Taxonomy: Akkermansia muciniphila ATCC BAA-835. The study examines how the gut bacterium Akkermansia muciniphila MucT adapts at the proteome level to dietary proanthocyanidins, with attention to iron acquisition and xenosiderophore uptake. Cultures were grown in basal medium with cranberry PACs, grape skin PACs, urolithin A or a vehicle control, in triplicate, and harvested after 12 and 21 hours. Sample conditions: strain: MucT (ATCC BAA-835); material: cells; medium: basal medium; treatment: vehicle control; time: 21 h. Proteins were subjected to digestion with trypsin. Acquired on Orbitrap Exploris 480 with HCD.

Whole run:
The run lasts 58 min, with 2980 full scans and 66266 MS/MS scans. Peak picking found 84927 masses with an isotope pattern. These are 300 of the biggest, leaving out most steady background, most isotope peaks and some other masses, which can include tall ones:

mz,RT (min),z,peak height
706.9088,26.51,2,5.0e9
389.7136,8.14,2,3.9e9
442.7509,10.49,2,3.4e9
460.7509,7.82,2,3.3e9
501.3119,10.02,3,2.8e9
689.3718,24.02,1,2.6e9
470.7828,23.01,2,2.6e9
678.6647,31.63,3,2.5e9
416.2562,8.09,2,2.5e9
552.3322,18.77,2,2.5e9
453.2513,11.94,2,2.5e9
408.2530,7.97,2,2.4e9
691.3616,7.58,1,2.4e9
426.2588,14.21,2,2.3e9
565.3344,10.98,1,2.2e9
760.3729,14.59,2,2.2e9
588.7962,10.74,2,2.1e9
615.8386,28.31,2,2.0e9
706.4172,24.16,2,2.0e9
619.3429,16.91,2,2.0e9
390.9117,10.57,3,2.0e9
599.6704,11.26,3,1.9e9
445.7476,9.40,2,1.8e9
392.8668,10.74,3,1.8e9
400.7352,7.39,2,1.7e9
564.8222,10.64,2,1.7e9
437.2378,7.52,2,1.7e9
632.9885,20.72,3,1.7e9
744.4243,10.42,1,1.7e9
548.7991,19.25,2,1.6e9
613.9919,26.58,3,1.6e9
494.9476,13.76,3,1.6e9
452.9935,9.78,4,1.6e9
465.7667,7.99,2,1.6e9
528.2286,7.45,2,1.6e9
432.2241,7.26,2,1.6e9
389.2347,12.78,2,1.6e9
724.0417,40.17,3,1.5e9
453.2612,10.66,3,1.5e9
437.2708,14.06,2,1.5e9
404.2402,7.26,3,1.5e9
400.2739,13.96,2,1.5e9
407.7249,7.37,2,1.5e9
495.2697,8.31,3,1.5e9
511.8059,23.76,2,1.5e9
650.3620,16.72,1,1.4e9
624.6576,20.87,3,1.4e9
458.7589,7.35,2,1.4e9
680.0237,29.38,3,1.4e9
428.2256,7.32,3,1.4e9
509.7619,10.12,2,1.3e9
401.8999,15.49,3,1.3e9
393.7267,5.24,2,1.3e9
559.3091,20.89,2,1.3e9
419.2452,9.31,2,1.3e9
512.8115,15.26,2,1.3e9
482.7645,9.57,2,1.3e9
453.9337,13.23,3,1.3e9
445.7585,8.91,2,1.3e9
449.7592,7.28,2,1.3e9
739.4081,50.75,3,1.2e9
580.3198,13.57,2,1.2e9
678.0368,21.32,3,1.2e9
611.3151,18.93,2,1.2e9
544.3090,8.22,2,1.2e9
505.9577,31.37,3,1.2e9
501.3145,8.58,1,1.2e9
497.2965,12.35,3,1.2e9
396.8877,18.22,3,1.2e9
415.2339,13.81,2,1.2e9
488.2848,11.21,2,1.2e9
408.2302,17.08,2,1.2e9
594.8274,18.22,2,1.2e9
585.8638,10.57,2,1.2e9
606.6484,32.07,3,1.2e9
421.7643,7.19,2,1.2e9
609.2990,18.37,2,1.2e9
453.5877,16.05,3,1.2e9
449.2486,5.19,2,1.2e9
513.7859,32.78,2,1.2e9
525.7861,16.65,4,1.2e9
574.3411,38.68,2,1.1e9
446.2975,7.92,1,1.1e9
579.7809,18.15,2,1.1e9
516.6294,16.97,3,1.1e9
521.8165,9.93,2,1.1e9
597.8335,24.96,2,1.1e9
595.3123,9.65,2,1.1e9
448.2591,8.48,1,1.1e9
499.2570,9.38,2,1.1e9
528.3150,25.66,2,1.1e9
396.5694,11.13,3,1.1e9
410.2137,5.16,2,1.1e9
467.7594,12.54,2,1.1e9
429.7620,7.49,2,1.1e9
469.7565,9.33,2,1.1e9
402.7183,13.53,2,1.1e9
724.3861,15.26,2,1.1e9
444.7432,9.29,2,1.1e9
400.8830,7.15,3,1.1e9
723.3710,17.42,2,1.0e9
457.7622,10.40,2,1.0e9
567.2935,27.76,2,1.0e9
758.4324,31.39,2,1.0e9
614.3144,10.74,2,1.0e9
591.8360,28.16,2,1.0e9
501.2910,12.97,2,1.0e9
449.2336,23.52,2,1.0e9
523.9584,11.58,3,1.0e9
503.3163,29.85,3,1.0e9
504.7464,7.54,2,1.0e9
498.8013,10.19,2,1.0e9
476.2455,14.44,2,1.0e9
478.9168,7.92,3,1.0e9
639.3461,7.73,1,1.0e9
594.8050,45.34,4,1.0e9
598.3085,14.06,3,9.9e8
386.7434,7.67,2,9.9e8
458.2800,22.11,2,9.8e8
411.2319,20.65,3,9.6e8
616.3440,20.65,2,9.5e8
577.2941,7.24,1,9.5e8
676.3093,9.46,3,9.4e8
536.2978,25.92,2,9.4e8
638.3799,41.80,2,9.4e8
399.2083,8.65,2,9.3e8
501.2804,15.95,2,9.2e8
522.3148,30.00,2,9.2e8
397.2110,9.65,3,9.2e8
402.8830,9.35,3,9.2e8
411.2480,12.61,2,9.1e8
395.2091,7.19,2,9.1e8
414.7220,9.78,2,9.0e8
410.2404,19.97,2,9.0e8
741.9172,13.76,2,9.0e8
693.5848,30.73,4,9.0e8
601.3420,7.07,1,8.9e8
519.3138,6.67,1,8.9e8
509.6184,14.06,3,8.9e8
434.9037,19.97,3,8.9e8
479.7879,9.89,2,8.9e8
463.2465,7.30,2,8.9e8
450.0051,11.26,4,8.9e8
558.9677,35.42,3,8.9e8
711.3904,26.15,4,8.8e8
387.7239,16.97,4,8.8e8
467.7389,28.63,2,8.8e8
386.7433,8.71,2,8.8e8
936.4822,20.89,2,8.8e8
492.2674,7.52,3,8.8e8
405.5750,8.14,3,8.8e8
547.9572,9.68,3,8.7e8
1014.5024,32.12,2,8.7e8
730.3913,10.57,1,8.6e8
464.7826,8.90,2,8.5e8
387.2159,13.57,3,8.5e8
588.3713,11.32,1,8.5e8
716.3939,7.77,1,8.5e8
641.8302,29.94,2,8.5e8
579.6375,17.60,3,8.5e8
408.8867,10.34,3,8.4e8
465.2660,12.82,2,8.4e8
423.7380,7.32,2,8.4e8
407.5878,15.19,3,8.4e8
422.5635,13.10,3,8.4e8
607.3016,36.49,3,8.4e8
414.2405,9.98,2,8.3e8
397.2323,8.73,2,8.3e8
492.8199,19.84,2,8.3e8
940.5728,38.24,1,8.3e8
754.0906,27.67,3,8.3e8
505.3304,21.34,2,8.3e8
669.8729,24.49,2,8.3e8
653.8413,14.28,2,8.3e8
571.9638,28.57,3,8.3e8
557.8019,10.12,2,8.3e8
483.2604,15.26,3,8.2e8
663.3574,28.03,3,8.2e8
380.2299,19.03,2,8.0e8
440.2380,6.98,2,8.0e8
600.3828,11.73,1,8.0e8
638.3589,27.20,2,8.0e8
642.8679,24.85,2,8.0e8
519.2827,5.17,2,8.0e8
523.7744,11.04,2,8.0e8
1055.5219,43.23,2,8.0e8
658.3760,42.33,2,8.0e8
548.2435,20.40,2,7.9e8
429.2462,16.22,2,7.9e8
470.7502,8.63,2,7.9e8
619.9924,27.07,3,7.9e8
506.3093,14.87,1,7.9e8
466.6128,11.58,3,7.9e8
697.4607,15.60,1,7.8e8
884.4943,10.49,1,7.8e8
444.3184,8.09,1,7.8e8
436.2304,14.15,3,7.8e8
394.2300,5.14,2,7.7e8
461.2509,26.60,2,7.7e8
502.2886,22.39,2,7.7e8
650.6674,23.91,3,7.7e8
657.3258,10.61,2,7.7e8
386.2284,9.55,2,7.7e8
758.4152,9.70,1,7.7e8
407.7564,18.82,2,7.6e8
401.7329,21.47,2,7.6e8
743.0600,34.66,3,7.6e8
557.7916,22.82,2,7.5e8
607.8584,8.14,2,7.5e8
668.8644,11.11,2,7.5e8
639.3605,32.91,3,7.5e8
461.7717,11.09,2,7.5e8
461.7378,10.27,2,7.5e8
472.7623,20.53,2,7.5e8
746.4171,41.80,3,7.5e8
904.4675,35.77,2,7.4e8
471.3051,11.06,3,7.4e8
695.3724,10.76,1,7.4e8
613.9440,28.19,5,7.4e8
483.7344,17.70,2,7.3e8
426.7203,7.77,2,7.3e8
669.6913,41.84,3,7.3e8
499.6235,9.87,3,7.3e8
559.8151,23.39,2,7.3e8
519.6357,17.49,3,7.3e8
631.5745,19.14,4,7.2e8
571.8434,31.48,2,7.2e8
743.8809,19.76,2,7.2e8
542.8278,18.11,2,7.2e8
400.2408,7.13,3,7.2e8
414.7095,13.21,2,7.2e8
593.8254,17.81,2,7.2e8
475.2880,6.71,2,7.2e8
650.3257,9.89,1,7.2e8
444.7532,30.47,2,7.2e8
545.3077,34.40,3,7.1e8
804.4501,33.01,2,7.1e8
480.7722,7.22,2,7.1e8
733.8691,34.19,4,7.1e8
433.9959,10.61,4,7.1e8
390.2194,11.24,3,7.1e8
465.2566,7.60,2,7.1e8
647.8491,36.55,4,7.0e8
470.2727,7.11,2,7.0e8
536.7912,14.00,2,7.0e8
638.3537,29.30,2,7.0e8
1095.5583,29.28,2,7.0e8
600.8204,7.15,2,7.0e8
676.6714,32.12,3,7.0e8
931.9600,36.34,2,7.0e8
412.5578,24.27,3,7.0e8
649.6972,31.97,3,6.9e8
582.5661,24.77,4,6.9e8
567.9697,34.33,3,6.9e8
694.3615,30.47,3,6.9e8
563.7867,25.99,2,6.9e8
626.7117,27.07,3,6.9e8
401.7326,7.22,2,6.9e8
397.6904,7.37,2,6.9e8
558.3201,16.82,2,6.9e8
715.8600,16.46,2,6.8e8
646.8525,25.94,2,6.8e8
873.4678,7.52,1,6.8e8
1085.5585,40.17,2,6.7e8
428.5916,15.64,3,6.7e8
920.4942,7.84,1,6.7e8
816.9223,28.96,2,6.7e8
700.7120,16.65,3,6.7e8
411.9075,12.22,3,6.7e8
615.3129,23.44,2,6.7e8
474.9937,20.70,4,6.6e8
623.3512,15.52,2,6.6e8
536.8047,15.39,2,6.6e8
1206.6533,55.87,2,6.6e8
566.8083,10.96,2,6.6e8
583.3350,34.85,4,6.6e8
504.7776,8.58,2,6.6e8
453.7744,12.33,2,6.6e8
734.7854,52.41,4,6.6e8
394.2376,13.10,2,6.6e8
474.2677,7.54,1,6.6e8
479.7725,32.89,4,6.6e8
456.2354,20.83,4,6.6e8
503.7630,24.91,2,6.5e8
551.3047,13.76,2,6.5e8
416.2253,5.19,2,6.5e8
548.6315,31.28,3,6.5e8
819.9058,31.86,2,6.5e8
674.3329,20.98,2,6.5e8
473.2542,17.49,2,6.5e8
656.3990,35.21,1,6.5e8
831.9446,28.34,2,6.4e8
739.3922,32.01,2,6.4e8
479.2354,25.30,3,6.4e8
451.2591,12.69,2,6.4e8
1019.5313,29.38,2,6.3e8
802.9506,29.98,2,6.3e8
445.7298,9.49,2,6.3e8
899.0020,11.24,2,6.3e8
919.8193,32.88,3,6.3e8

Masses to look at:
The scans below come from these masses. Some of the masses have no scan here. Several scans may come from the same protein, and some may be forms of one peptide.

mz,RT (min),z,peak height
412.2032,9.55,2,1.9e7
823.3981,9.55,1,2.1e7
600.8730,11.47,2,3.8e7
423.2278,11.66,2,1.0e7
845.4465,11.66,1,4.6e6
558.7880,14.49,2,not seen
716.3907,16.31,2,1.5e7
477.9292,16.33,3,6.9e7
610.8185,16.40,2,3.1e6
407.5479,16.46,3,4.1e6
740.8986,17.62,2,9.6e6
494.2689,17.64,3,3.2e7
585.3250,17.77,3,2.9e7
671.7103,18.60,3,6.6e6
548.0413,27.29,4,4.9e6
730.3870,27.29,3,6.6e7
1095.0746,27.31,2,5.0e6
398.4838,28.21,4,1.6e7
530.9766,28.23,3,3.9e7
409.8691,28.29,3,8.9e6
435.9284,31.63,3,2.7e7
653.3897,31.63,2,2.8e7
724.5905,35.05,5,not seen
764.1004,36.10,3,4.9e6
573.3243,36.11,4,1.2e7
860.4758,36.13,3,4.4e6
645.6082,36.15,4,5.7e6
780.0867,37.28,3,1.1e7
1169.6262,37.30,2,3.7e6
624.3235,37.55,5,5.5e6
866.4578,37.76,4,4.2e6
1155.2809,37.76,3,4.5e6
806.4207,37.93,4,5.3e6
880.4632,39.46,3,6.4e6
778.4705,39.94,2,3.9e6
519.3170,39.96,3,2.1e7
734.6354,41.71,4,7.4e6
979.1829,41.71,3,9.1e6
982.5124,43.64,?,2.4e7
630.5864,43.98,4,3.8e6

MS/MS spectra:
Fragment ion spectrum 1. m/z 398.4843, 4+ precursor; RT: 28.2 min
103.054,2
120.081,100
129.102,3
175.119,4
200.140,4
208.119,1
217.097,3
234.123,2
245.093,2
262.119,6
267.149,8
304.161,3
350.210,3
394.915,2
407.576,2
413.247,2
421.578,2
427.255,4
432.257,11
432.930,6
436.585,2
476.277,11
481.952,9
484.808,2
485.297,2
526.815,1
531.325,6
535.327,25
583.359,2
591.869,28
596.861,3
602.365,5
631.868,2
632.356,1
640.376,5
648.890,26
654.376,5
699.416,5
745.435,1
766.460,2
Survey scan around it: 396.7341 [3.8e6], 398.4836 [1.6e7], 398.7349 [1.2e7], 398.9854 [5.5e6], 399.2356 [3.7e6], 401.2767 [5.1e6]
Proposed peptide: FFNLTRLPAVKER
Estimated confidence: firm, 99%
Interpreted peaks: 120.081 = imm. F | 175.119 = y1 | 208.119 = y3-17^2 | 234.123 = internal FN-28 | 262.119 = internal FN | 267.149 = a2 | 304.161 = y2 | 350.210 = y6^2 | 394.915 = y10^3 | 432.257 = y3 | 432.930 = y11^3 | 481.952 = y12^3 | 484.808 = y8^2 | 526.815 = y9-17^2 | 531.325 = y4 | 535.327 = y9^2 | 583.359 = y10-17^2 | 591.869 = y10^2 | 602.365 = y5 | 640.376 = y11-17^2 | 648.890 = y11^2 | 699.416 = y6

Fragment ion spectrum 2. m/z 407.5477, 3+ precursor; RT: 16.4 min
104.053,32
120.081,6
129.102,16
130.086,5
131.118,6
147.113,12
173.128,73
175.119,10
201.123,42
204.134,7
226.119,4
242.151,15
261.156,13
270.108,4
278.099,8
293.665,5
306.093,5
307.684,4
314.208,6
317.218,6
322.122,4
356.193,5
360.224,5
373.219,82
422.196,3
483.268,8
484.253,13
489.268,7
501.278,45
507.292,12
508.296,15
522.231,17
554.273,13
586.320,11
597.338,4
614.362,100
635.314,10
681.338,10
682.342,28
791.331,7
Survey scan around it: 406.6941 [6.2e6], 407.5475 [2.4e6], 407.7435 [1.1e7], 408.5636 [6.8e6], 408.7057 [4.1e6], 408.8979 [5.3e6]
Proposed peptide: LSRYDPGDLGK
Estimated confidence: firm, 99%
Interpreted peaks: 129.102 = y1-18 | 130.086 = y1-17 | 147.113 = y1 | 173.128 = a2 | 201.123 = b2 | 204.134 = y2 | 270.108 = internal DPG | 293.665 = y6^2 | 317.218 = y3 | 489.268 = y5 | 522.231 = internal SRYD | 554.273 = y10^2 | 586.320 = y6 | 635.314 = b5
Probable co-eluting peptide: SLLQPTR (2+, m/z 407.74): 175.119 = y1 | 314.208 = b3 | 373.219 = y3 | 501.278 = y4 | 614.362 = y5

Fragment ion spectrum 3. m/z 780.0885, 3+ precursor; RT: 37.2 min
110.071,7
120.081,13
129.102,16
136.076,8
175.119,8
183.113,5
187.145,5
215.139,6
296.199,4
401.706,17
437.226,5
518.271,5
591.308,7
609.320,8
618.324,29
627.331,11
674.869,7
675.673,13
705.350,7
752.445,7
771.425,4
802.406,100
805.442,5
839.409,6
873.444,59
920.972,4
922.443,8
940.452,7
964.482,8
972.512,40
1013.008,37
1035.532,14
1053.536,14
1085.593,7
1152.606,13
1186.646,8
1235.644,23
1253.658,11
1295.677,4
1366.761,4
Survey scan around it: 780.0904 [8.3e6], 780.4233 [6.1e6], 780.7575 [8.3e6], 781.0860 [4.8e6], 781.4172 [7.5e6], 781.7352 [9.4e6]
Proposed peptide: EAFSPHGLTLVTLVAPNTSVER
Estimated confidence: firm, 99%
Interpreted peaks: 110.071 = imm. H | 120.081 = imm. F | 175.119 = y1 | 187.145 = internal LT-28 | 215.139 = internal LT | 401.706 = y7^2 | 437.226 = y8^2 | 518.271 = b10-18^2 | 591.308 = y5 | 618.324 = b12-18^2 | 627.331 = b12^2 | 674.869 = b13-18^2 | 705.350 = y6 | 802.406 = y7 | 839.409 = b8 | 873.444 = y8 | 922.443 = b9-18 | 940.452 = b9 | 972.512 = y9 | 1035.532 = b10-18 | 1053.536 = b10 | 1085.593 = y10 | 1152.606 = b11 | 1186.646 = y11 | 1235.644 = b12-18 | 1253.658 = b12

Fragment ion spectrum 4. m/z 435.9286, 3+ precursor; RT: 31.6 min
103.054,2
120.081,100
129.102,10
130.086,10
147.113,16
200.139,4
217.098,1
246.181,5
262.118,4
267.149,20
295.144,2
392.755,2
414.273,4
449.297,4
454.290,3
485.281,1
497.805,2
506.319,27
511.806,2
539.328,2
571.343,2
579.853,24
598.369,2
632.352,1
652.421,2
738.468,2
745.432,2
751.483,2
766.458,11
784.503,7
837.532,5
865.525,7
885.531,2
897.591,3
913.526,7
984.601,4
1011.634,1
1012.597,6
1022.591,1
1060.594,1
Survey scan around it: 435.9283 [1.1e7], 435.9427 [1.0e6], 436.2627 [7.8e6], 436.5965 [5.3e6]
Against scan 1, this peptide measures about 285.14 Da lighter. Shifted by that mass, divided by the ion's charge: scan 1's y3 to 147.113 (y1 here), y4 to 246.181 (y2 here), y6 to 414.273 (y4 here), y9^2 to 392.755 (y7^2 here), y10^2 to 449.297 (y8^2 here).
Proposed peptide: FFNLTRLPAVK
Estimated confidence: firm, 99%
Interpreted peaks: 120.081 = imm. F | 129.102 = y1-18 | 130.086 = y1-17 | 147.113 = y1 | 246.181 = y2 | 262.118 = internal FN | 267.149 = a2 | 295.144 = b2 | 392.755 = y7^2 | 414.273 = y4 | 449.297 = y8^2 | 485.281 = internal NLTR | 497.805 = y9-17^2 | 506.319 = y9^2 | 571.343 = y10-17^2 | 579.853 = y10^2 | 784.503 = y7 | 897.591 = y8 | 1011.634 = y9 | 1060.594 = b9

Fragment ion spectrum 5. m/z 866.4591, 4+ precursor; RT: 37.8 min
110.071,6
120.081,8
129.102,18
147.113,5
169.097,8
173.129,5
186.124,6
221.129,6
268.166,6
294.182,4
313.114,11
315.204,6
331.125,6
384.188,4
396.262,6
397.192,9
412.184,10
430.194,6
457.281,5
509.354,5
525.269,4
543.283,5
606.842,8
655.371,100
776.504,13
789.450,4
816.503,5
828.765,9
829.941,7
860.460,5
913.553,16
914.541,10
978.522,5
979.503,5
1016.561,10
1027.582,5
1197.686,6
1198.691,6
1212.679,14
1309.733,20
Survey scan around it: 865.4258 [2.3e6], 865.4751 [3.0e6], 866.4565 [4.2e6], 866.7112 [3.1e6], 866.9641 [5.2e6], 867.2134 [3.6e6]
Proposed peptide: GDASVLMEQDGFQPLGKIPAVPPVCPPPKYIAK
Estimated confidence: good, 90%
Interpreted peaks: 120.081 = imm. F | 129.102 = y1-18 | 147.113 = y1 | 169.097 = internal PA | 186.124 = internal GK | 268.166 = internal PLG | 294.182 = internal VPP | 313.114 = b4-18 | 331.125 = b4 | 396.262 = internal PLGK | 397.192 = internal PPVC | 412.184 = b5-18 | 430.194 = b5 | 457.281 = y8^2 | 525.269 = b6-18 | 543.283 = b6 | 606.842 = y11^2 | 655.371 = y12^2 | 816.503 = y7 | 913.553 = y8 | 1016.561 = y9 | 1212.679 = y11 | 1309.733 = y12

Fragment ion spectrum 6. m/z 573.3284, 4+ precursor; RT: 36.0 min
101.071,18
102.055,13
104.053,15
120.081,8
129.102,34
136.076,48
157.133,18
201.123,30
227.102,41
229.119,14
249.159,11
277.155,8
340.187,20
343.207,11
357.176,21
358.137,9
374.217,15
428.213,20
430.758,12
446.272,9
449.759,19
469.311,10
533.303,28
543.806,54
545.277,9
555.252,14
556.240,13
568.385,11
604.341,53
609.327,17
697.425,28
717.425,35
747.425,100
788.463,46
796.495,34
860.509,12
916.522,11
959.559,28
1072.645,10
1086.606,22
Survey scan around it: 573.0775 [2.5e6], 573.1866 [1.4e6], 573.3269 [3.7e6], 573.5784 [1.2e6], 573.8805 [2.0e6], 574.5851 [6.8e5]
Proposed peptide: KGAVLVEVYIMPEIPGHLPAR selected as M+1
Estimated confidence: firm, 99%
Interpreted peaks: 102.055 = imm. E | 104.053 = imm. M | 120.081 = b3-18^2 | 136.076 = imm. Y | 201.123 = internal VE-28 | 227.102 = internal PE | 229.119 = internal VE | 249.159 = internal YI-28 | 277.155 = internal YI | 340.187 = internal PEI | 343.207 = y3 | 374.217 = y7^2 | 430.758 = y8^2 | 469.311 = b5 | 543.806 = y10^2 | 568.385 = b6 | 609.327 = y11^2 | 697.425 = b7 | 747.425 = y7 | 796.495 = b8 | 860.509 = y8 | 959.559 = b9 | 1072.645 = b10 | 1086.606 = y10

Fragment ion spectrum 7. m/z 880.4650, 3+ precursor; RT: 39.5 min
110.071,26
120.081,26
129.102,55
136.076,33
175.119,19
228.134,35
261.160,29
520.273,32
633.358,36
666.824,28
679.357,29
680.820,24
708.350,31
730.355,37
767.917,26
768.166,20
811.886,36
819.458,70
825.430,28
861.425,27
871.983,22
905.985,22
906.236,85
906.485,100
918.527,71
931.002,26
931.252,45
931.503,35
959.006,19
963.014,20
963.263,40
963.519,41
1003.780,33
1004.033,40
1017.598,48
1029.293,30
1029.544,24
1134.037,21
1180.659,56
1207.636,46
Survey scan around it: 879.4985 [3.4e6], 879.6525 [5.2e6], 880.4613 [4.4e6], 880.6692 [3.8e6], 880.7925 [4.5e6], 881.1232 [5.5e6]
Proposed peptide: MREYKPYTSGFVYVVSVLGTTGGK
Estimated confidence: good, 90%
Interpreted peaks: 120.081 = imm. F | 129.102 = y1-18 | 136.076 = imm. Y | 261.160 = y3 | 520.273 = y6 | 633.358 = y7 | 680.820 = b11^2 | 708.350 = b5 | 730.355 = b12^2 | 811.886 = b13^2 | 819.458 = y9 | 861.425 = b14^2 | 918.527 = y10 | 1017.598 = y11 | 1180.659 = y12

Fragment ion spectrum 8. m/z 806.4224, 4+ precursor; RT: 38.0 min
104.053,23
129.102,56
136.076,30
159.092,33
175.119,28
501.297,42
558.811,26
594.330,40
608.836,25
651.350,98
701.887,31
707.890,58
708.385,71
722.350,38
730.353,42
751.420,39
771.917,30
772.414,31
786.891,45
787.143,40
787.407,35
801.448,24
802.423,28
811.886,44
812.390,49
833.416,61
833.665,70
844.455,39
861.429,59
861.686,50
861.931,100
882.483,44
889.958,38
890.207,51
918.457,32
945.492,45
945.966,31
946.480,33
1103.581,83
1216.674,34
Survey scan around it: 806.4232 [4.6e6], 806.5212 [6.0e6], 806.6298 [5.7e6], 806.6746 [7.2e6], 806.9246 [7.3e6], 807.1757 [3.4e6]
Relative to scan 7, the neutral mass is about 583.29 Da heavier. Recurring here: scan 7's b12^2, b13^2 and b14^2. Moved by the same mass: that scan's y3 to 844.455 (y8 here), y6 to 1103.581 (y11 here).
Proposed peptide: MREYKPYTSGFVYVVSVLGTTGGKANLER
Estimated confidence: good, 90%
Interpreted peaks: 104.053 = imm. M | 136.076 = imm. Y | 175.119 = y1 | 608.836 = y12^2 | 701.887 = y14^2 | 730.353 = b12^2 | 751.420 = y15^2 | 811.886 = b13^2 | 812.390 = b13^2 M+1 | 844.455 = y8 | 861.429 = b14^2 | 861.931 = b14^2 M+1 | 882.483 = y17^2 | 945.966 = b16-17^2 | 1103.581 = y11 | 1216.674 = y12

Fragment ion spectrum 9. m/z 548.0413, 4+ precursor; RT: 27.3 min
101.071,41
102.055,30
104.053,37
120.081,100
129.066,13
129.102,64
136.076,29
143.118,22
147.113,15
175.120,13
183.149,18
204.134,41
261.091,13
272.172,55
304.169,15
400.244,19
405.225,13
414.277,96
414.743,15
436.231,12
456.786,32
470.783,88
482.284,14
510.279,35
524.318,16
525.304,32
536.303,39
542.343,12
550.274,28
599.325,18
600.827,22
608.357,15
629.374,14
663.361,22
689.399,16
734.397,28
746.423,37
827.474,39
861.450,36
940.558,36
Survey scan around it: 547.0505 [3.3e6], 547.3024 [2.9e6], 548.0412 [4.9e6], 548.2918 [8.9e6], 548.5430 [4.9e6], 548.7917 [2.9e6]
Proposed peptide: LKRGDASVLMEQDGFQPLGK
Estimated confidence: firm, 99%
Interpreted peaks: 101.071 = imm. Q | 102.055 = imm. E | 104.053 = imm. M | 120.081 = imm. F | 129.102 = y1-18 | 147.113 = y1 | 204.134 = y2 | 261.091 = internal ME | 470.783 = b9^2 | 525.304 = y5-17 | 536.303 = b10^2 | 600.827 = b11^2 | 689.399 = y6 | 746.423 = y7 | 827.474 = b8 | 861.450 = y8 | 940.558 = b9

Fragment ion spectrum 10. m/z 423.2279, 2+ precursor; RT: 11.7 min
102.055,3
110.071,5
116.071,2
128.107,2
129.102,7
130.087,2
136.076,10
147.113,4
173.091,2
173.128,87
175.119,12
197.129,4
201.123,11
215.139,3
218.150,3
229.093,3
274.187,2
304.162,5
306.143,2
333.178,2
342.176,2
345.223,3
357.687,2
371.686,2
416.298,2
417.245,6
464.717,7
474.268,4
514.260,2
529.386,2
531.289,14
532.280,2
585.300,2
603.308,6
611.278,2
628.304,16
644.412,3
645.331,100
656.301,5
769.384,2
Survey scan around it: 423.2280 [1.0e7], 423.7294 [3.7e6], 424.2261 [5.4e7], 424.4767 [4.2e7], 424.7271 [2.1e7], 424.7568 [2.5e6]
Proposed peptide: SINNLER
Estimated confidence: firm, 99%
Interpreted peaks: 102.055 = imm. E | 173.128 = a2 | 175.119 = y1 | 201.123 = b2 | 229.093 = internal NN | 304.162 = y2 | 342.176 = internal INN | 417.245 = y3 | 514.260 = y4-17 | 531.289 = y4 | 628.304 = y5-17 | 645.331 = y5

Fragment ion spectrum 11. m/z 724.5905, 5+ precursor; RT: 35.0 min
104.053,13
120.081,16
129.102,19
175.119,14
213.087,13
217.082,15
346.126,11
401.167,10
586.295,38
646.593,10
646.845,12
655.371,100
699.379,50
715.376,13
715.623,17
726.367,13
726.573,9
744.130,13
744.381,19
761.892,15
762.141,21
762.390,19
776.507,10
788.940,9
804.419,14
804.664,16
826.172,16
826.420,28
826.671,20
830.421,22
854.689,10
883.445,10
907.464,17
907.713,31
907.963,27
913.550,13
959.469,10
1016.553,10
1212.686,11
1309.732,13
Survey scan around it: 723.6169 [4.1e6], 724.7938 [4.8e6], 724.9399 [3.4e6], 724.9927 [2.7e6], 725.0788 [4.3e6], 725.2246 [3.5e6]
Relative to scan 5, the neutral mass is about 156.11 Da heavier. Shared peaks include that scan's y8, y9, y11, y12 and y12^2. Moved by the same mass: that scan's b5 to 586.295 (b6 here), b6 to 699.379 (b7 here).
Proposed peptide: RGDASVLMEQDGFQPLGKIPAVPPVCPPPKYIAK
Estimated confidence: good, 90%
Interpreted peaks: 104.053 = imm. M | 120.081 = imm. F | 129.102 = y1-18 | 586.295 = b6 | 655.371 = y12^2 | 699.379 = b7 | 788.940 = y15^2 | 830.421 = b8 | 913.550 = y8 | 959.469 = b9 | 1016.553 = y9 | 1212.686 = y11 | 1309.732 = y12

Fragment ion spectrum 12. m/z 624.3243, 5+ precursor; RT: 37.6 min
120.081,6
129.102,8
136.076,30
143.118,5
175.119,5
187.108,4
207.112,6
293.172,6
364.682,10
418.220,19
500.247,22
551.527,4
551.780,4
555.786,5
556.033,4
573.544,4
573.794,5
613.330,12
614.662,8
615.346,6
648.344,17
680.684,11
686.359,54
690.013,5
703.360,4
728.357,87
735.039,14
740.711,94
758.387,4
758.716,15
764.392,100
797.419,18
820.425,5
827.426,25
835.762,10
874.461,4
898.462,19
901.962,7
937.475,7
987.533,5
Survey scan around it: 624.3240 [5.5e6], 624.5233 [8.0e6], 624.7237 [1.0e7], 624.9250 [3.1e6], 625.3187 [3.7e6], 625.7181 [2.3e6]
Proposed peptide: LRDDLDVAYNTWRLHLLRGNYDGWR
Estimated confidence: good, 90%
Interpreted peaks: 136.076 = imm. Y | 175.119 = y1 | 364.682 = b6^2 | 418.220 = y3 | 500.247 = b4 | 613.330 = b5 | 614.662 = y14^3 | 648.344 = y15^3 | 686.359 = y16^3 | 728.357 = b6 | 740.711 = y17^3 | 764.392 = y18^3 | 797.419 = y19^3 | 827.426 = b7 | 835.762 = y20^3 | 898.462 = b8

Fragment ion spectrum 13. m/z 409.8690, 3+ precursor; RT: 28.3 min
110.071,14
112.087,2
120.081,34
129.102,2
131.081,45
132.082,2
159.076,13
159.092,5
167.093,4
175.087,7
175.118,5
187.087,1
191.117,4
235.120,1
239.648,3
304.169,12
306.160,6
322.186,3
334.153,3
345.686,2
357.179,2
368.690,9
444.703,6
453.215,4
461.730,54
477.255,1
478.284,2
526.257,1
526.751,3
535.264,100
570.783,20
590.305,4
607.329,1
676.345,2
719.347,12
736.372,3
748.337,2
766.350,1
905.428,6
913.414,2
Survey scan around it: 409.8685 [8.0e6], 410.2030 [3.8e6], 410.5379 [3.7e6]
Proposed peptide: SAFWEERFR
Estimated confidence: firm, 99%
Interpreted peaks: 112.087 = imm. R-17 | 120.081 = imm. F | 131.081 = a2 | 159.076 = b2 | 159.092 = imm. W | 175.118 = y1 | 239.648 = y3^2 | 304.169 = y4^2 | 306.160 = internal FW-28 | 322.186 = y2 | 334.153 = internal FW | 357.179 = y7^3 | 368.690 = y5^2 | 444.703 = b7-18^2 | 453.215 = y6-17^2 | 461.730 = y6^2 | 478.284 = y3 | 526.257 = y7-18^2 | 526.751 = y7-17^2 | 535.264 = y7^2 | 570.783 = y8^2 | 590.305 = y4-17 | 607.329 = y4 | 719.347 = y5-17 | 736.372 = y5 | 905.428 = y6-17

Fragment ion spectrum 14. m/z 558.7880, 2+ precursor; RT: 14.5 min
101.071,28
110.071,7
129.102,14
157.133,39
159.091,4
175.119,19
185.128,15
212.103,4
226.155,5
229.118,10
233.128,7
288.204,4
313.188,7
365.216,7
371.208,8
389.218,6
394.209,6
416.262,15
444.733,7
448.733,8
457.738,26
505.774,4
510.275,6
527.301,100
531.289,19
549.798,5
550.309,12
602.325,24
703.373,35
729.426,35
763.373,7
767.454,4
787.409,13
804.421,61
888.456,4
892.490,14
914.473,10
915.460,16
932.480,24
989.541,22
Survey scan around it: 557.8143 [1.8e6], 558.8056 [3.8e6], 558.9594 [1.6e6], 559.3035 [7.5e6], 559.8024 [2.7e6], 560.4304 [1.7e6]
Proposed peptide: LDTPDKNWK
Estimated confidence: good, 90%
Interpreted peaks: 129.102 = y1-18 | 159.091 = imm. W | 229.118 = b2 | 394.209 = y6^2 | 444.733 = y7^2 | 787.409 = y6 | 888.456 = y7
Probable co-eluting peptide: ALQTTADQIR (2+, m/z 558.80): 175.119 = y1 | 185.128 = b2 | 288.204 = y2 | 313.188 = b3 | 416.262 = y3 | 531.289 = y4 | 602.325 = y5 | 703.373 = y6 | 804.421 = y7 | 932.480 = y8

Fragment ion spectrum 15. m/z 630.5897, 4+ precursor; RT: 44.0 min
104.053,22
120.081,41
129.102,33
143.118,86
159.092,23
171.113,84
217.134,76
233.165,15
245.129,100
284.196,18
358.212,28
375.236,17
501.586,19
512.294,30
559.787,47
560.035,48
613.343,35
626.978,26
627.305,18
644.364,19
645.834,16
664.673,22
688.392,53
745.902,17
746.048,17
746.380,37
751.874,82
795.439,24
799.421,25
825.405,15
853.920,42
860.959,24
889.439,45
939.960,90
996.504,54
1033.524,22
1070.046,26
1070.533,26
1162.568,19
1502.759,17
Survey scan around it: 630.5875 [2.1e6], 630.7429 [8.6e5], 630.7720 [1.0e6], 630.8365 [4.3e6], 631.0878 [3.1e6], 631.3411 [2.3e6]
Proposed peptide: AVIPFITAGFPDKESFWTHLSR
Estimated confidence: good, 90%
Interpreted peaks: 120.081 = imm. F | 143.118 = a2 | 159.092 = imm. W | 171.113 = b2 | 245.129 = y2-17 | 284.196 = b3 | 358.212 = y3-17 | 375.236 = y3 | 501.586 = y12^3 | 512.294 = y4 | 559.787 = y19^4 | 560.035 = y19^4 M+1 | 613.343 = y5 | 626.978 = y16^3 | 645.834 = y10^2 | 664.673 = y17^3 | 746.048 = y19^3 | 746.380 = y19^3 M+1 | 751.874 = y12^2 | 799.421 = y6 | 825.405 = y13^2 | 853.920 = y14^2 | 860.959 = b16^2 | 889.439 = y15^2 | 939.960 = y16^2 | 996.504 = y17^2 | 1033.524 = y8 | 1070.046 = y18^2 | 1162.568 = y9

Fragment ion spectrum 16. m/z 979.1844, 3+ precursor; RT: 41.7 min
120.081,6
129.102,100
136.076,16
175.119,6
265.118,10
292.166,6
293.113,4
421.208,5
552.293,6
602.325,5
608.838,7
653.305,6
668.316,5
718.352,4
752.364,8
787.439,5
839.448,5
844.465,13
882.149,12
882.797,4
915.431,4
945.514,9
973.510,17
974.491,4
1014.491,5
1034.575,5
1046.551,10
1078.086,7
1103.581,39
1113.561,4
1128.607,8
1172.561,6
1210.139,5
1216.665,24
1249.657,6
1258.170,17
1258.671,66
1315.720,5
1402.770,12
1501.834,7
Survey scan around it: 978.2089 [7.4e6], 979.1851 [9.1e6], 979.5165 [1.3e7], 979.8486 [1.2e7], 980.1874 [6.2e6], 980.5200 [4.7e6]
Compared with scan 8, the neutral mass is about 287.13 Da lighter. The peaks in common include scan 8's y1, y8, y11, y12 and y12^2. Shifted by that mass, divided by the ion's charge: scan 8's b13^2 to 668.316 (b11^2 here).
Proposed peptide: EYKPYTSGFVYVVSVLGTTGGKANLER
Estimated confidence: firm, 99%
Interpreted peaks: 120.081 = imm. F | 136.076 = imm. Y | 175.119 = y1 | 265.118 = a2 | 292.166 = internal YK | 293.113 = b2 | 421.208 = b3 | 552.293 = y11^2 | 602.325 = y5 | 608.838 = y12^2 | 668.316 = b11^2 | 787.439 = y7 | 844.465 = y8 | 945.514 = y9 | 973.510 = parent-17^3 | 1046.551 = y10 | 1103.581 = y11 | 1172.561 = b10 | 1216.665 = y12 | 1249.657 = y24-17^2 | 1258.170 = y24^2 | 1315.720 = y13 | 1402.770 = y14 | 1501.834 = y15

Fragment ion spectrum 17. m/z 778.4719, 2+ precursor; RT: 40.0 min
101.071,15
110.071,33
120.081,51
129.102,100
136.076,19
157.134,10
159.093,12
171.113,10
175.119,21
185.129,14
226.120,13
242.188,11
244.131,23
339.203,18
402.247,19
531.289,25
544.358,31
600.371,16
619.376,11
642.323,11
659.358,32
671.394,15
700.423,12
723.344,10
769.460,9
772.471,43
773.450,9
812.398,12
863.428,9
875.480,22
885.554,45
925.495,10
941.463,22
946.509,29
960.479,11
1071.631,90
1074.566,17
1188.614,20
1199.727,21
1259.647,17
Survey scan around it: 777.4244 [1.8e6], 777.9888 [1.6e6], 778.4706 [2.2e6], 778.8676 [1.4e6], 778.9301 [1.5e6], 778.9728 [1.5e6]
Proposed peptide: GVSLKWILDGLKAR
Estimated confidence: firm, 99%
Interpreted peaks: 129.102 = a2 | 159.093 = imm. W | 171.113 = internal GL | 175.119 = y1 | 226.120 = b3-18 | 242.188 = internal LK | 244.131 = b3 | 339.203 = b4-18 | 544.358 = y5 | 600.371 = y10^2 | 671.394 = b6 | 700.423 = y12^2 | 769.460 = parent-18^2 | 772.471 = y7 | 885.554 = y8 | 1071.631 = y9 | 1199.727 = y10

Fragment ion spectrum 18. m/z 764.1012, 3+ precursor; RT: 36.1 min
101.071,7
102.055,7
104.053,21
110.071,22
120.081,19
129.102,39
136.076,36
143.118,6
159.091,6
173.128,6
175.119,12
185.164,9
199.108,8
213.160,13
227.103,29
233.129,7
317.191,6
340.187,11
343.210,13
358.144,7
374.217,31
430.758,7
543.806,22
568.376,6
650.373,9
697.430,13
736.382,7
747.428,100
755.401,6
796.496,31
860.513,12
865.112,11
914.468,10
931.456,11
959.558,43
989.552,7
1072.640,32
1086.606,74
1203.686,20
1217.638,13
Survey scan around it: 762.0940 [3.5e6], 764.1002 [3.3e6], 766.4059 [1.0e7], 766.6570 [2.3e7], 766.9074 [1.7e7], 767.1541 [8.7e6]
Proposed peptide: KGAVLVEVYIMPEIPGHLPAR selected as M+1
Estimated confidence: firm, 99%
Interpreted peaks: 102.055 = imm. E | 104.053 = imm. M | 110.071 = imm. H | 120.081 = b3-18^2 | 136.076 = imm. Y | 175.119 = y1 | 185.164 = internal VL-28 | 199.108 = internal PE-28 | 213.160 = internal VL | 227.103 = internal PE | 340.187 = internal PEI | 343.210 = y3 | 358.144 = internal MPE | 374.217 = y7^2 | 430.758 = y8^2 | 543.806 = y10^2 | 568.376 = b6 | 650.373 = y6 | 697.430 = b7 | 747.428 = y7 | 796.496 = b8 | 860.513 = y8 | 959.558 = b9 | 989.552 = y9 | 1072.640 = b10 | 1086.606 = y10 | 1203.686 = b11 | 1217.638 = y11

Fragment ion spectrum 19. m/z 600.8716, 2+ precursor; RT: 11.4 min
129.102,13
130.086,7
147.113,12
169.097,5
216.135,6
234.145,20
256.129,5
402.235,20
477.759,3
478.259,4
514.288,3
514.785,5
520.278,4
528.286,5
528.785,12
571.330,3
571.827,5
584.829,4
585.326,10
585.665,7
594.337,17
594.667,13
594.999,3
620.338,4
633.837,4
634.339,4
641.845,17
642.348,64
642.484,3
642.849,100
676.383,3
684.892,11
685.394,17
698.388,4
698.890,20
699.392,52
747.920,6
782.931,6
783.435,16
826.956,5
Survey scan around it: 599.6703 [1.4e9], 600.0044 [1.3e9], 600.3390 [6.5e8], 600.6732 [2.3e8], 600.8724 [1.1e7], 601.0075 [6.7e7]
Proposed peptide: no reliable match

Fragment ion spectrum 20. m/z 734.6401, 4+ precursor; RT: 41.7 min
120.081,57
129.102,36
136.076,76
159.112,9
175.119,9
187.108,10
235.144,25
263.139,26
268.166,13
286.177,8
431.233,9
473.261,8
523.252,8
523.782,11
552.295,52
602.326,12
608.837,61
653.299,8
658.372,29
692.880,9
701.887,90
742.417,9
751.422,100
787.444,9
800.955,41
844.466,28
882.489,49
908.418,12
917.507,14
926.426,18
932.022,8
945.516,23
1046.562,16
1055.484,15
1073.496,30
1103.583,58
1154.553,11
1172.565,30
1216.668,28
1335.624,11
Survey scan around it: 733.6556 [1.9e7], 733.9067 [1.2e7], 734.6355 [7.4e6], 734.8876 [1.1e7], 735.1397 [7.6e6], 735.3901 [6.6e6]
Same neutral mass as scan 16, in a different charge state and at about the same time. Recurring here: scan 16's y7, y8, y9, y10, y11, y11^2, y12 and y12^2.
Proposed peptide: EYKPYTSGFVYVVSVLGTTGGKANLER
Estimated confidence: firm, 99%
Interpreted peaks: 120.081 = imm. F | 136.076 = imm. Y | 159.112 = internal VS-28 | 175.119 = y1 | 187.108 = internal VS | 235.144 = internal VY-28 | 263.139 = internal VY | 268.166 = internal VVS-18 | 286.177 = internal VVS | 473.261 = y9^2 | 523.782 = y10^2 | 552.295 = y11^2 | 602.326 = y5 | 608.837 = y12^2 | 658.372 = y13^2 | 692.880 = y14-18^2 | 701.887 = y14^2 | 742.417 = y15-18^2 | 751.422 = y15^2 | 787.444 = y7 | 800.955 = y16^2 | 844.466 = y8 | 882.489 = y17^2 | 908.418 = b8-18 | 926.426 = b8 | 932.022 = y18^2 | 945.516 = y9 | 1046.562 = y10 | 1055.484 = b9-18 | 1073.496 = b9 | 1103.583 = y11 | 1154.553 = b10-18 | 1172.565 = b10 | 1216.668 = y12 | 1335.624 = b11

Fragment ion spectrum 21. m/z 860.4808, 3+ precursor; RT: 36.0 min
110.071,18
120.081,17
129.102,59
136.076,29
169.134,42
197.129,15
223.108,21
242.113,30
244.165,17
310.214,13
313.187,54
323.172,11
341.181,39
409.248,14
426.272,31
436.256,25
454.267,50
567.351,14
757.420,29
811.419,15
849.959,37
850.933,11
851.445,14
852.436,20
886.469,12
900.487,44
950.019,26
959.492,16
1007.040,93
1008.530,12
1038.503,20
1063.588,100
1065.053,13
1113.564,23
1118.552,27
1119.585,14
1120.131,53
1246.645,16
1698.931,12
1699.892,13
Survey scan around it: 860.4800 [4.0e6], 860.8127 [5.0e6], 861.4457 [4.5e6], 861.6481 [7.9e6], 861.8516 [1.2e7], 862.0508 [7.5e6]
Proposed peptide: SGPVLINVTPELLKTMEPKNSSPK
Estimated confidence: firm, 99%
Interpreted peaks: 129.102 = y1-18 | 169.134 = internal PV-28 | 197.129 = internal PV | 242.113 = b3 | 244.165 = y2 | 310.214 = internal PVL | 313.187 = y3-18 | 323.172 = b4-18 | 341.181 = b4 | 426.272 = a5 | 436.256 = b5-18 | 454.267 = b5 | 567.351 = b6 | 757.420 = y7 | 849.959 = y15^2 | 886.469 = y8 | 900.487 = y16^2 | 950.019 = y17^2 | 1007.040 = y18^2 | 1063.588 = y19^2 | 1118.552 = y10 | 1120.131 = y20^2 | 1246.645 = y11 | 1698.931 = y15

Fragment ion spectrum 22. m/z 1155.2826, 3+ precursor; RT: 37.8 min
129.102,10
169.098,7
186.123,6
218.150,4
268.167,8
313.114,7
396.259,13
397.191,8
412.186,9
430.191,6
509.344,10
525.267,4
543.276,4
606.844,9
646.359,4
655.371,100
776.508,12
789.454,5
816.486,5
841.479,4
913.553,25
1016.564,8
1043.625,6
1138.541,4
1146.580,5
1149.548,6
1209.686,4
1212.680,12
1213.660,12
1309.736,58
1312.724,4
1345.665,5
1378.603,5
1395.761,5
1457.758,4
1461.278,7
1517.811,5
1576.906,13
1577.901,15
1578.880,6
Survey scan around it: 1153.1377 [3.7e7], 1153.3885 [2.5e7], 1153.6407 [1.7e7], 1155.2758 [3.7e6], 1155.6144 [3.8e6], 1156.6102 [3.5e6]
Proposed peptide: no peptide assigned

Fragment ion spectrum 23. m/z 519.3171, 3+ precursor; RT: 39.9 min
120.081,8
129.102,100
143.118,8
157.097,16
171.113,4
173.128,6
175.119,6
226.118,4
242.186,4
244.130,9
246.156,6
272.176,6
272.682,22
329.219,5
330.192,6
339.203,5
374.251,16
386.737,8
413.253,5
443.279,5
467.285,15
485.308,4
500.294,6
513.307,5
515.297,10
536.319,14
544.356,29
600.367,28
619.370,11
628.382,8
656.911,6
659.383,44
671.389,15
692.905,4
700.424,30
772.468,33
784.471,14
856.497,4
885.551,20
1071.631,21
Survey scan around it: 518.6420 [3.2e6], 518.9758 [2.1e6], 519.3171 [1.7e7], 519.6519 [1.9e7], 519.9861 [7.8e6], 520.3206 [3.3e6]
Same neutral mass as scan 17, at another charge and at about the same time. Shared peaks include scan 17's b6, y1, y5, y7, y8, y9, y10^2 and y12^2.
Proposed peptide: GVSLKWILDGLKAR
Estimated confidence: firm, 99%
Interpreted peaks: 129.102 = a2 | 143.118 = internal GL-28 | 157.097 = b2 | 171.113 = internal GL | 175.119 = y1 | 226.118 = b3-18 | 242.186 = internal LK | 244.130 = b3 | 246.156 = y2 | 272.682 = y5^2 | 329.219 = internal SLK | 330.192 = y6^2 | 339.203 = b4-18 | 374.251 = y3 | 386.737 = y7^2 | 413.253 = internal WIL | 443.279 = y8^2 | 467.285 = y12^3 | 485.308 = b5 | 513.307 = parent-18^3 | 515.297 = internal SLKW | 536.319 = y9^2 | 544.356 = y5 | 600.367 = y10^2 | 656.911 = y11^2 | 659.383 = y6 | 671.389 = b6 | 700.424 = y12^2 | 772.468 = y7 | 784.471 = b7 | 885.551 = y8 | 1071.631 = y9

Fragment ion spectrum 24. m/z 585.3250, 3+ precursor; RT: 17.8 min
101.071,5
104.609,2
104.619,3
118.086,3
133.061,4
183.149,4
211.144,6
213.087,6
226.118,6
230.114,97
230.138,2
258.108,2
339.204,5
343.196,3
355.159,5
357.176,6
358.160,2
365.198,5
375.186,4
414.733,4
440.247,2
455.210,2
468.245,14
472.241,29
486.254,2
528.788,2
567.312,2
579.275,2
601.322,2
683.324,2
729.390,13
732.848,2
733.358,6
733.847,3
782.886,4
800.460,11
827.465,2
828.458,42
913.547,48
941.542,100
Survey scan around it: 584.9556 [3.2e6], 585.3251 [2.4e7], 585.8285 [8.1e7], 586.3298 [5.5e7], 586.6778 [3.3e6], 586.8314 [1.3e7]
Proposed peptide: unidentified

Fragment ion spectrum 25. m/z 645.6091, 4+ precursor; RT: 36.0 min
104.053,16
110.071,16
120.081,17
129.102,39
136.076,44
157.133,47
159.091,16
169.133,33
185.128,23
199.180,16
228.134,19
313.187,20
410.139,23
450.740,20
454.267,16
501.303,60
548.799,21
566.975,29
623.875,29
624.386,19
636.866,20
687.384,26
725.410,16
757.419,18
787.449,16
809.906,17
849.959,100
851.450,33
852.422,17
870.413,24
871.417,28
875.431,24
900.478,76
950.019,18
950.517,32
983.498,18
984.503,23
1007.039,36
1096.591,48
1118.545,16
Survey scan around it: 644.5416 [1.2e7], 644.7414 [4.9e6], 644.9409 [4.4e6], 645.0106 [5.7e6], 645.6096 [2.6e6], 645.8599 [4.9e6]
The same neutral mass as scan 21, in a different charge state and at about the same time. The peaks in common include that scan's b5, y7, y10, y15^2, y16^2, y17^2 and y18^2.
Proposed peptide: SGPVLINVTPELLKTMEPKNSSPK
Estimated confidence: good, 90%
Interpreted peaks: 104.053 = imm. M | 129.102 = y1-18 | 313.187 = y3-18 | 454.267 = b5 | 566.975 = y15^3 | 757.419 = y7 | 849.959 = y15^2 | 900.478 = y16^2 | 950.019 = y17^2 | 950.517 = y17^2 M+1 | 1007.039 = y18^2 | 1118.545 = y10
Probable co-eluting peptide: EGGIREPMIVYWPGVTK (3+, m/z 644.68): 501.303 = y5 | 687.384 = y6 | 870.413 = b8 | 983.498 = b9

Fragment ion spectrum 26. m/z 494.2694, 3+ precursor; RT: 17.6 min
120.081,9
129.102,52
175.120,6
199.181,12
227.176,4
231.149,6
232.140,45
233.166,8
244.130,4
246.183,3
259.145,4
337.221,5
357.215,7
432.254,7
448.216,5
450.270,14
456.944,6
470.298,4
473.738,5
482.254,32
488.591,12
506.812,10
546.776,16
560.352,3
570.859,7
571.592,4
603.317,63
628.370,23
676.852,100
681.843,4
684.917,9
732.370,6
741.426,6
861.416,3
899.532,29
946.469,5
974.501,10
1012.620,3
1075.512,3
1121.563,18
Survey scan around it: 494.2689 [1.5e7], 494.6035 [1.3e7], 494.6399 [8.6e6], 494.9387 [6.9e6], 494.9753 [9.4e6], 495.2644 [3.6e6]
Proposed peptide: KFIEPYRVTDGR
Estimated confidence: firm, 99%
Interpreted peaks: 120.081 = imm. F | 175.120 = y1 | 232.140 = y2 | 259.145 = b2-17 | 448.216 = y4 | 473.738 = y8-17^2 | 482.254 = y8^2 | 488.591 = parent-17^3 | 546.776 = y9^2 | 603.317 = y10^2 | 676.852 = y11^2 | 732.370 = internal PYRVTD | 946.469 = y8-17 | 1075.512 = y9-17
Probable co-eluting peptide: LLDKLPEIKKER (3+, m/z 494.64): 227.176 = b2 | 432.254 = y3 | 470.298 = b4 | 560.352 = y4 | 899.532 = y7 | 1012.620 = y8

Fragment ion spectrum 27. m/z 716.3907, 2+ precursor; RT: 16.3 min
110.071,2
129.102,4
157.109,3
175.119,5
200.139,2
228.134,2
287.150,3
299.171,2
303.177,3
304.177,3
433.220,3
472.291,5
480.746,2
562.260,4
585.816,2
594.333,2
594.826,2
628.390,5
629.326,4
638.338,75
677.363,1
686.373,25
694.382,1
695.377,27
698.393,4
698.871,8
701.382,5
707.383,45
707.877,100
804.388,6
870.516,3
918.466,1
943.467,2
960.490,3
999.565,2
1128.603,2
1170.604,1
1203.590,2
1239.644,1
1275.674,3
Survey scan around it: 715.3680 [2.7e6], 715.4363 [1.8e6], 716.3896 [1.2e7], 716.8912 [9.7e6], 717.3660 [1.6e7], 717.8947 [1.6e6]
Proposed peptide: FREELERPLSR
Estimated confidence: firm, 99%
Interpreted peaks: 157.109 = y1-18 | 175.119 = y1 | 287.150 = b2-17 | 304.177 = b2 | 433.220 = b3 | 472.291 = y4 | 480.746 = b7^2 | 562.260 = b4 | 585.816 = b9^2 | 628.390 = y5 | 629.326 = b10^2 | 707.383 = parent-18^2 | 707.877 = parent-17^2 | 804.388 = b6 | 870.516 = y7 | 943.467 = b7-17 | 960.490 = b7 | 999.565 = y8 | 1128.603 = y9 | 1239.644 = b10-18

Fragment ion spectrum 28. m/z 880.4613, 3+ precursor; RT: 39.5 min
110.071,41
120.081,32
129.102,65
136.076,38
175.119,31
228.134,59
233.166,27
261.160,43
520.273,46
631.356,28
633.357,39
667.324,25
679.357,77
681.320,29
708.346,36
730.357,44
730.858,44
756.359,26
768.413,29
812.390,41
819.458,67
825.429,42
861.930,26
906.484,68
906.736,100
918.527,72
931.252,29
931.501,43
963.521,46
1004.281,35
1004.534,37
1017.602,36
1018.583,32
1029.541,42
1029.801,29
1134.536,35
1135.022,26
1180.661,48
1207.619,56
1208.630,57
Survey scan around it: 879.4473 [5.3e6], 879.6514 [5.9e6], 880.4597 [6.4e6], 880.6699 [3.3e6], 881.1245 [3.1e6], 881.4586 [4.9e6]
The same precursor as scan 7 and at about the same time. The peaks in common include scan 7's b5, b12^2, y6, y7, y9, y10, y11 and y12.
Proposed peptide: MREYKPYTSGFVYVVSVLGTTGGK
Estimated confidence: good, 90%
Interpreted peaks: 120.081 = imm. F | 129.102 = y1-18 | 136.076 = imm. Y | 520.273 = y6 | 633.357 = y7 | 708.346 = b5 | 730.357 = b12^2 | 730.858 = b12^2 M+1 | 819.458 = y9 | 918.527 = y10 | 1017.602 = y11 | 1180.661 = y12

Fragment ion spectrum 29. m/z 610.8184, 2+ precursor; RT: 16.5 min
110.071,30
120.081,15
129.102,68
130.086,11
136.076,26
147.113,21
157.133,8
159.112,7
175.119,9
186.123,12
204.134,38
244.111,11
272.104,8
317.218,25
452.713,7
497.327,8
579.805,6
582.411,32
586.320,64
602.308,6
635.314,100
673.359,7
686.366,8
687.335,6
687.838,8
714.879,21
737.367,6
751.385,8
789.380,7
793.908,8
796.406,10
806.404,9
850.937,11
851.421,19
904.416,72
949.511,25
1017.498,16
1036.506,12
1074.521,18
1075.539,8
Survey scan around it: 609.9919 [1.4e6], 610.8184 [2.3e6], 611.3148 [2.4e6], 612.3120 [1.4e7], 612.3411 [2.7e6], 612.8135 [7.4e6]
Same neutral mass as scan 2, in a different charge state and at about the same time. Shared peaks include scan 2's b5, y1, y2, y3 and y6.
Proposed peptide: LSRYDPGDLGK
Estimated confidence: firm, 99%
Interpreted peaks: 129.102 = y1-18 | 130.086 = y1-17 | 136.076 = imm. Y | 147.113 = y1 | 186.123 = y2-18 | 204.134 = y2 | 317.218 = y3 | 452.713 = b8^2 | 586.320 = y6 | 602.308 = parent-17^2 | 635.314 = b5 | 904.416 = b8 | 1017.498 = b9 | 1074.521 = b10

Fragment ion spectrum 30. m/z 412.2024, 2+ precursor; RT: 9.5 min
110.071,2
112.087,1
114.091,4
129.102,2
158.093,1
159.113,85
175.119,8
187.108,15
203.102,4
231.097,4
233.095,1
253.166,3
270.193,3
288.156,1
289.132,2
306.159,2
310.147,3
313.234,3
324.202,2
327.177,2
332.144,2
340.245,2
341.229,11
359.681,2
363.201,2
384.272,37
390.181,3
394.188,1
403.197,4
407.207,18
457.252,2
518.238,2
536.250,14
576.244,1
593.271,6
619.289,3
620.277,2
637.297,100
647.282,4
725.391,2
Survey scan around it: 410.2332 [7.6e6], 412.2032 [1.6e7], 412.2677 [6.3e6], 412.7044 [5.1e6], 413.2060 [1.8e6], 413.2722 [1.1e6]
Proposed peptide: SVTETMR
Estimated confidence: firm, 99%
Interpreted peaks: 112.087 = imm. R-17 | 158.093 = y1-17 | 159.113 = a2 | 175.119 = y1 | 187.108 = b2 | 203.102 = internal TE-28 | 231.097 = internal TE | 233.095 = internal TM | 288.156 = b3 | 289.132 = y2-17 | 306.159 = y2 | 310.147 = y5-18^2 | 332.144 = internal TET | 359.681 = y6-18^2 | 390.181 = y3-17 | 403.197 = parent-18^2 | 407.207 = y3 | 518.238 = y4-18 | 536.250 = y4 | 619.289 = y5-18 | 637.297 = y5

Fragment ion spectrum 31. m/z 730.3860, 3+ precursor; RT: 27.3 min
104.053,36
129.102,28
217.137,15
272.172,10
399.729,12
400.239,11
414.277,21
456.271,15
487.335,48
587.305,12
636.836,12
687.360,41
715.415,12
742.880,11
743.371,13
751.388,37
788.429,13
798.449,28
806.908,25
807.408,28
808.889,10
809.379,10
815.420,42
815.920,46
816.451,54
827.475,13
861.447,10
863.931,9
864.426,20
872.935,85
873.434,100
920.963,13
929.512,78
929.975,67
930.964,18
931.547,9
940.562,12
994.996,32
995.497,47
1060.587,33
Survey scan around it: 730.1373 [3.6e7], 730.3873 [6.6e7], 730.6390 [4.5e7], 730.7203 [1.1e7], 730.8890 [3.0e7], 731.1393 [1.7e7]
The same neutral mass as scan 9, in a different charge state and at about the same time. Recurring here: that scan's b8, b9 and y8.
Proposed peptide: LKRGDASVLMEQDGFQPLGK
Estimated confidence: tentative, 60%
Alternative assignments: something unlisted [tentative, 40%]
Interpreted peaks: 104.053 = imm. M | 129.102 = y1-18 | 414.277 = y4 | 815.420 = b15-18^2 | 815.920 = b15-18^2 M+1 | 827.475 = b8 | 861.447 = y8 | 940.562 = b9
Probable co-eluting peptide: IGFKPTATLMIDQQTVNRDGEDARLK (4+, m/z 730.13): 487.335 = y4 | 715.415 = b7 | 788.429 = y7 | 1060.587 = b10

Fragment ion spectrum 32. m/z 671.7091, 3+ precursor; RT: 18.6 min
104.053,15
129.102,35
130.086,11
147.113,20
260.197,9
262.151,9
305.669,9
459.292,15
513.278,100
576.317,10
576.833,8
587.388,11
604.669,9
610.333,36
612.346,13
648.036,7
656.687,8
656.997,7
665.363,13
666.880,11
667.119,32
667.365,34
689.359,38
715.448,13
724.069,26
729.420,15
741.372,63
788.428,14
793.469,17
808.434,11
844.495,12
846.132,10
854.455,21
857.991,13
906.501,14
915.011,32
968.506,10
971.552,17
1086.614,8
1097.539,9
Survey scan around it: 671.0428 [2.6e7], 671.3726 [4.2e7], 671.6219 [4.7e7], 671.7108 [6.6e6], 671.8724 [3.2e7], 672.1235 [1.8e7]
Proposed peptide: unidentified

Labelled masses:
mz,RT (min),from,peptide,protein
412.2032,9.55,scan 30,SVTETMR,trpA
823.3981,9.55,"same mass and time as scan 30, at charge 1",SVTETMR,trpA
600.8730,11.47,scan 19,not assigned,-
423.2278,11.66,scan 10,SINNLER,Polyphosphate kinase-2-related domain-containing protein (B2UNU6)
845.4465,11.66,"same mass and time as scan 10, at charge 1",SINNLER,Polyphosphate kinase-2-related domain-containing protein (B2UNU6)
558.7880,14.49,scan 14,LDTPDKNWK,Polyphosphate kinase-2-related domain-containing protein (B2UNU6)
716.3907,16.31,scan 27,FREELERPLSR,Polyphosphate kinase-2-related domain-containing protein (B2UNU6)
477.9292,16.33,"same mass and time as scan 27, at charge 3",FREELERPLSR,Polyphosphate kinase-2-related domain-containing protein (B2UNU6)
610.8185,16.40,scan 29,LSRYDPGDLGK,Polyphosphate kinase-2-related domain-containing protein (B2UNU6)
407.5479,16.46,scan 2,LSRYDPGDLGK,Polyphosphate kinase-2-related domain-containing protein (B2UNU6)
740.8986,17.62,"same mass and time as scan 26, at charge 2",KFIEPYRVTDGR,Polyphosphate kinase-2-related domain-containing protein (B2UNU6)
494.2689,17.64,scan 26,KFIEPYRVTDGR,Polyphosphate kinase-2-related domain-containing protein (B2UNU6)
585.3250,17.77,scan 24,not assigned,-
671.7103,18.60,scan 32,not assigned,-
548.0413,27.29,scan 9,LKRGDASVLMEQDGFQPLGK,Uncharacterized protein (B2UNY8)
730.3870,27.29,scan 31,LKRGDASVLMEQDGFQPLGK (uncertain),"Uncharacterized protein (B2UNY8), if the peptide is right"
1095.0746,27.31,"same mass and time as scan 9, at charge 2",LKRGDASVLMEQDGFQPLGK,Uncharacterized protein (B2UNY8)
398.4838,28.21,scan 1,FFNLTRLPAVKER,Uncharacterized protein (B2UNY8)
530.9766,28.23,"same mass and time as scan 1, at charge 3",FFNLTRLPAVKER,Uncharacterized protein (B2UNY8)
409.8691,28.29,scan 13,SAFWEERFR,Polyphosphate kinase-2-related domain-containing protein (B2UNU6)
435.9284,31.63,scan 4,FFNLTRLPAVK,Uncharacterized protein (B2UNY8)
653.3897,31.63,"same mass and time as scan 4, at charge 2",FFNLTRLPAVK,Uncharacterized protein (B2UNY8)
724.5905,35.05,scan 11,RGDASVLMEQDGFQPLGKIPAVPPVCPPPKYIAK,Uncharacterized protein (B2UNY8)
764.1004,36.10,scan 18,KGAVLVEVYIMPEIPGHLPAR selected as M+1,Uncharacterized protein (B2UNY8)
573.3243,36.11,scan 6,KGAVLVEVYIMPEIPGHLPAR selected as M+1,Uncharacterized protein (B2UNY8)
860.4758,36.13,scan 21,SGPVLINVTPELLKTMEPKNSSPK,Uncharacterized protein (B2UNY8)
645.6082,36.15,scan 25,SGPVLINVTPELLKTMEPKNSSPK,Uncharacterized protein (B2UNY8)
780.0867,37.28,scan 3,EAFSPHGLTLVTLVAPNTSVER,trpA
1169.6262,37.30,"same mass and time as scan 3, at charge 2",EAFSPHGLTLVTLVAPNTSVER,trpA
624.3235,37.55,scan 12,LRDDLDVAYNTWRLHLLRGNYDGWR,Uncharacterized protein (B2UNY8)
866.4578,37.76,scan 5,GDASVLMEQDGFQPLGKIPAVPPVCPPPKYIAK,Uncharacterized protein (B2UNY8)
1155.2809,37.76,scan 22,not assigned,-
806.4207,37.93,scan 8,MREYKPYTSGFVYVVSVLGTTGGKANLER,trpA
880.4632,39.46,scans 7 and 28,MREYKPYTSGFVYVVSVLGTTGGK,trpA
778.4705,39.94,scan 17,GVSLKWILDGLKAR,trpA
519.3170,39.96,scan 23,GVSLKWILDGLKAR,trpA
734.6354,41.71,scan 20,EYKPYTSGFVYVVSVLGTTGGKANLER,trpA
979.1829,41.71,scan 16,EYKPYTSGFVYVVSVLGTTGGKANLER,trpA
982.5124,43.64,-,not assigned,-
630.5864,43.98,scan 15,AVIPFITAGFPDKESFWTHLSR,trpA

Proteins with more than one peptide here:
- Scans 1, 4, 5, 6, 9, 11, 12, 18, 21 and 25: 8 peptides of Uncharacterized protein (Amuc_0520, B2UNY8). These scans cover residues 31-55, 146-194, 248-268 and 282-305 of its 310 residues. Scan 31 may belong here too.
- Scans 2, 10, 13, 14, 26, 27 and 29: 6 peptides of Polyphosphate kinase-2-related domain-containing protein (Amuc_0478, B2UNU6). These scans cover residues 14-25, 29-39, 166-181, 210-218 and 295-305 of its 308 residues.
- Scans 3, 7, 8, 15, 16, 17, 20, 23, 28 and 30: 7 peptides of Tryptophan synthase alpha chain (trpA, B2ULH0). These scans cover residues 23-44, 80-93 and 145-202 of its 262 residues.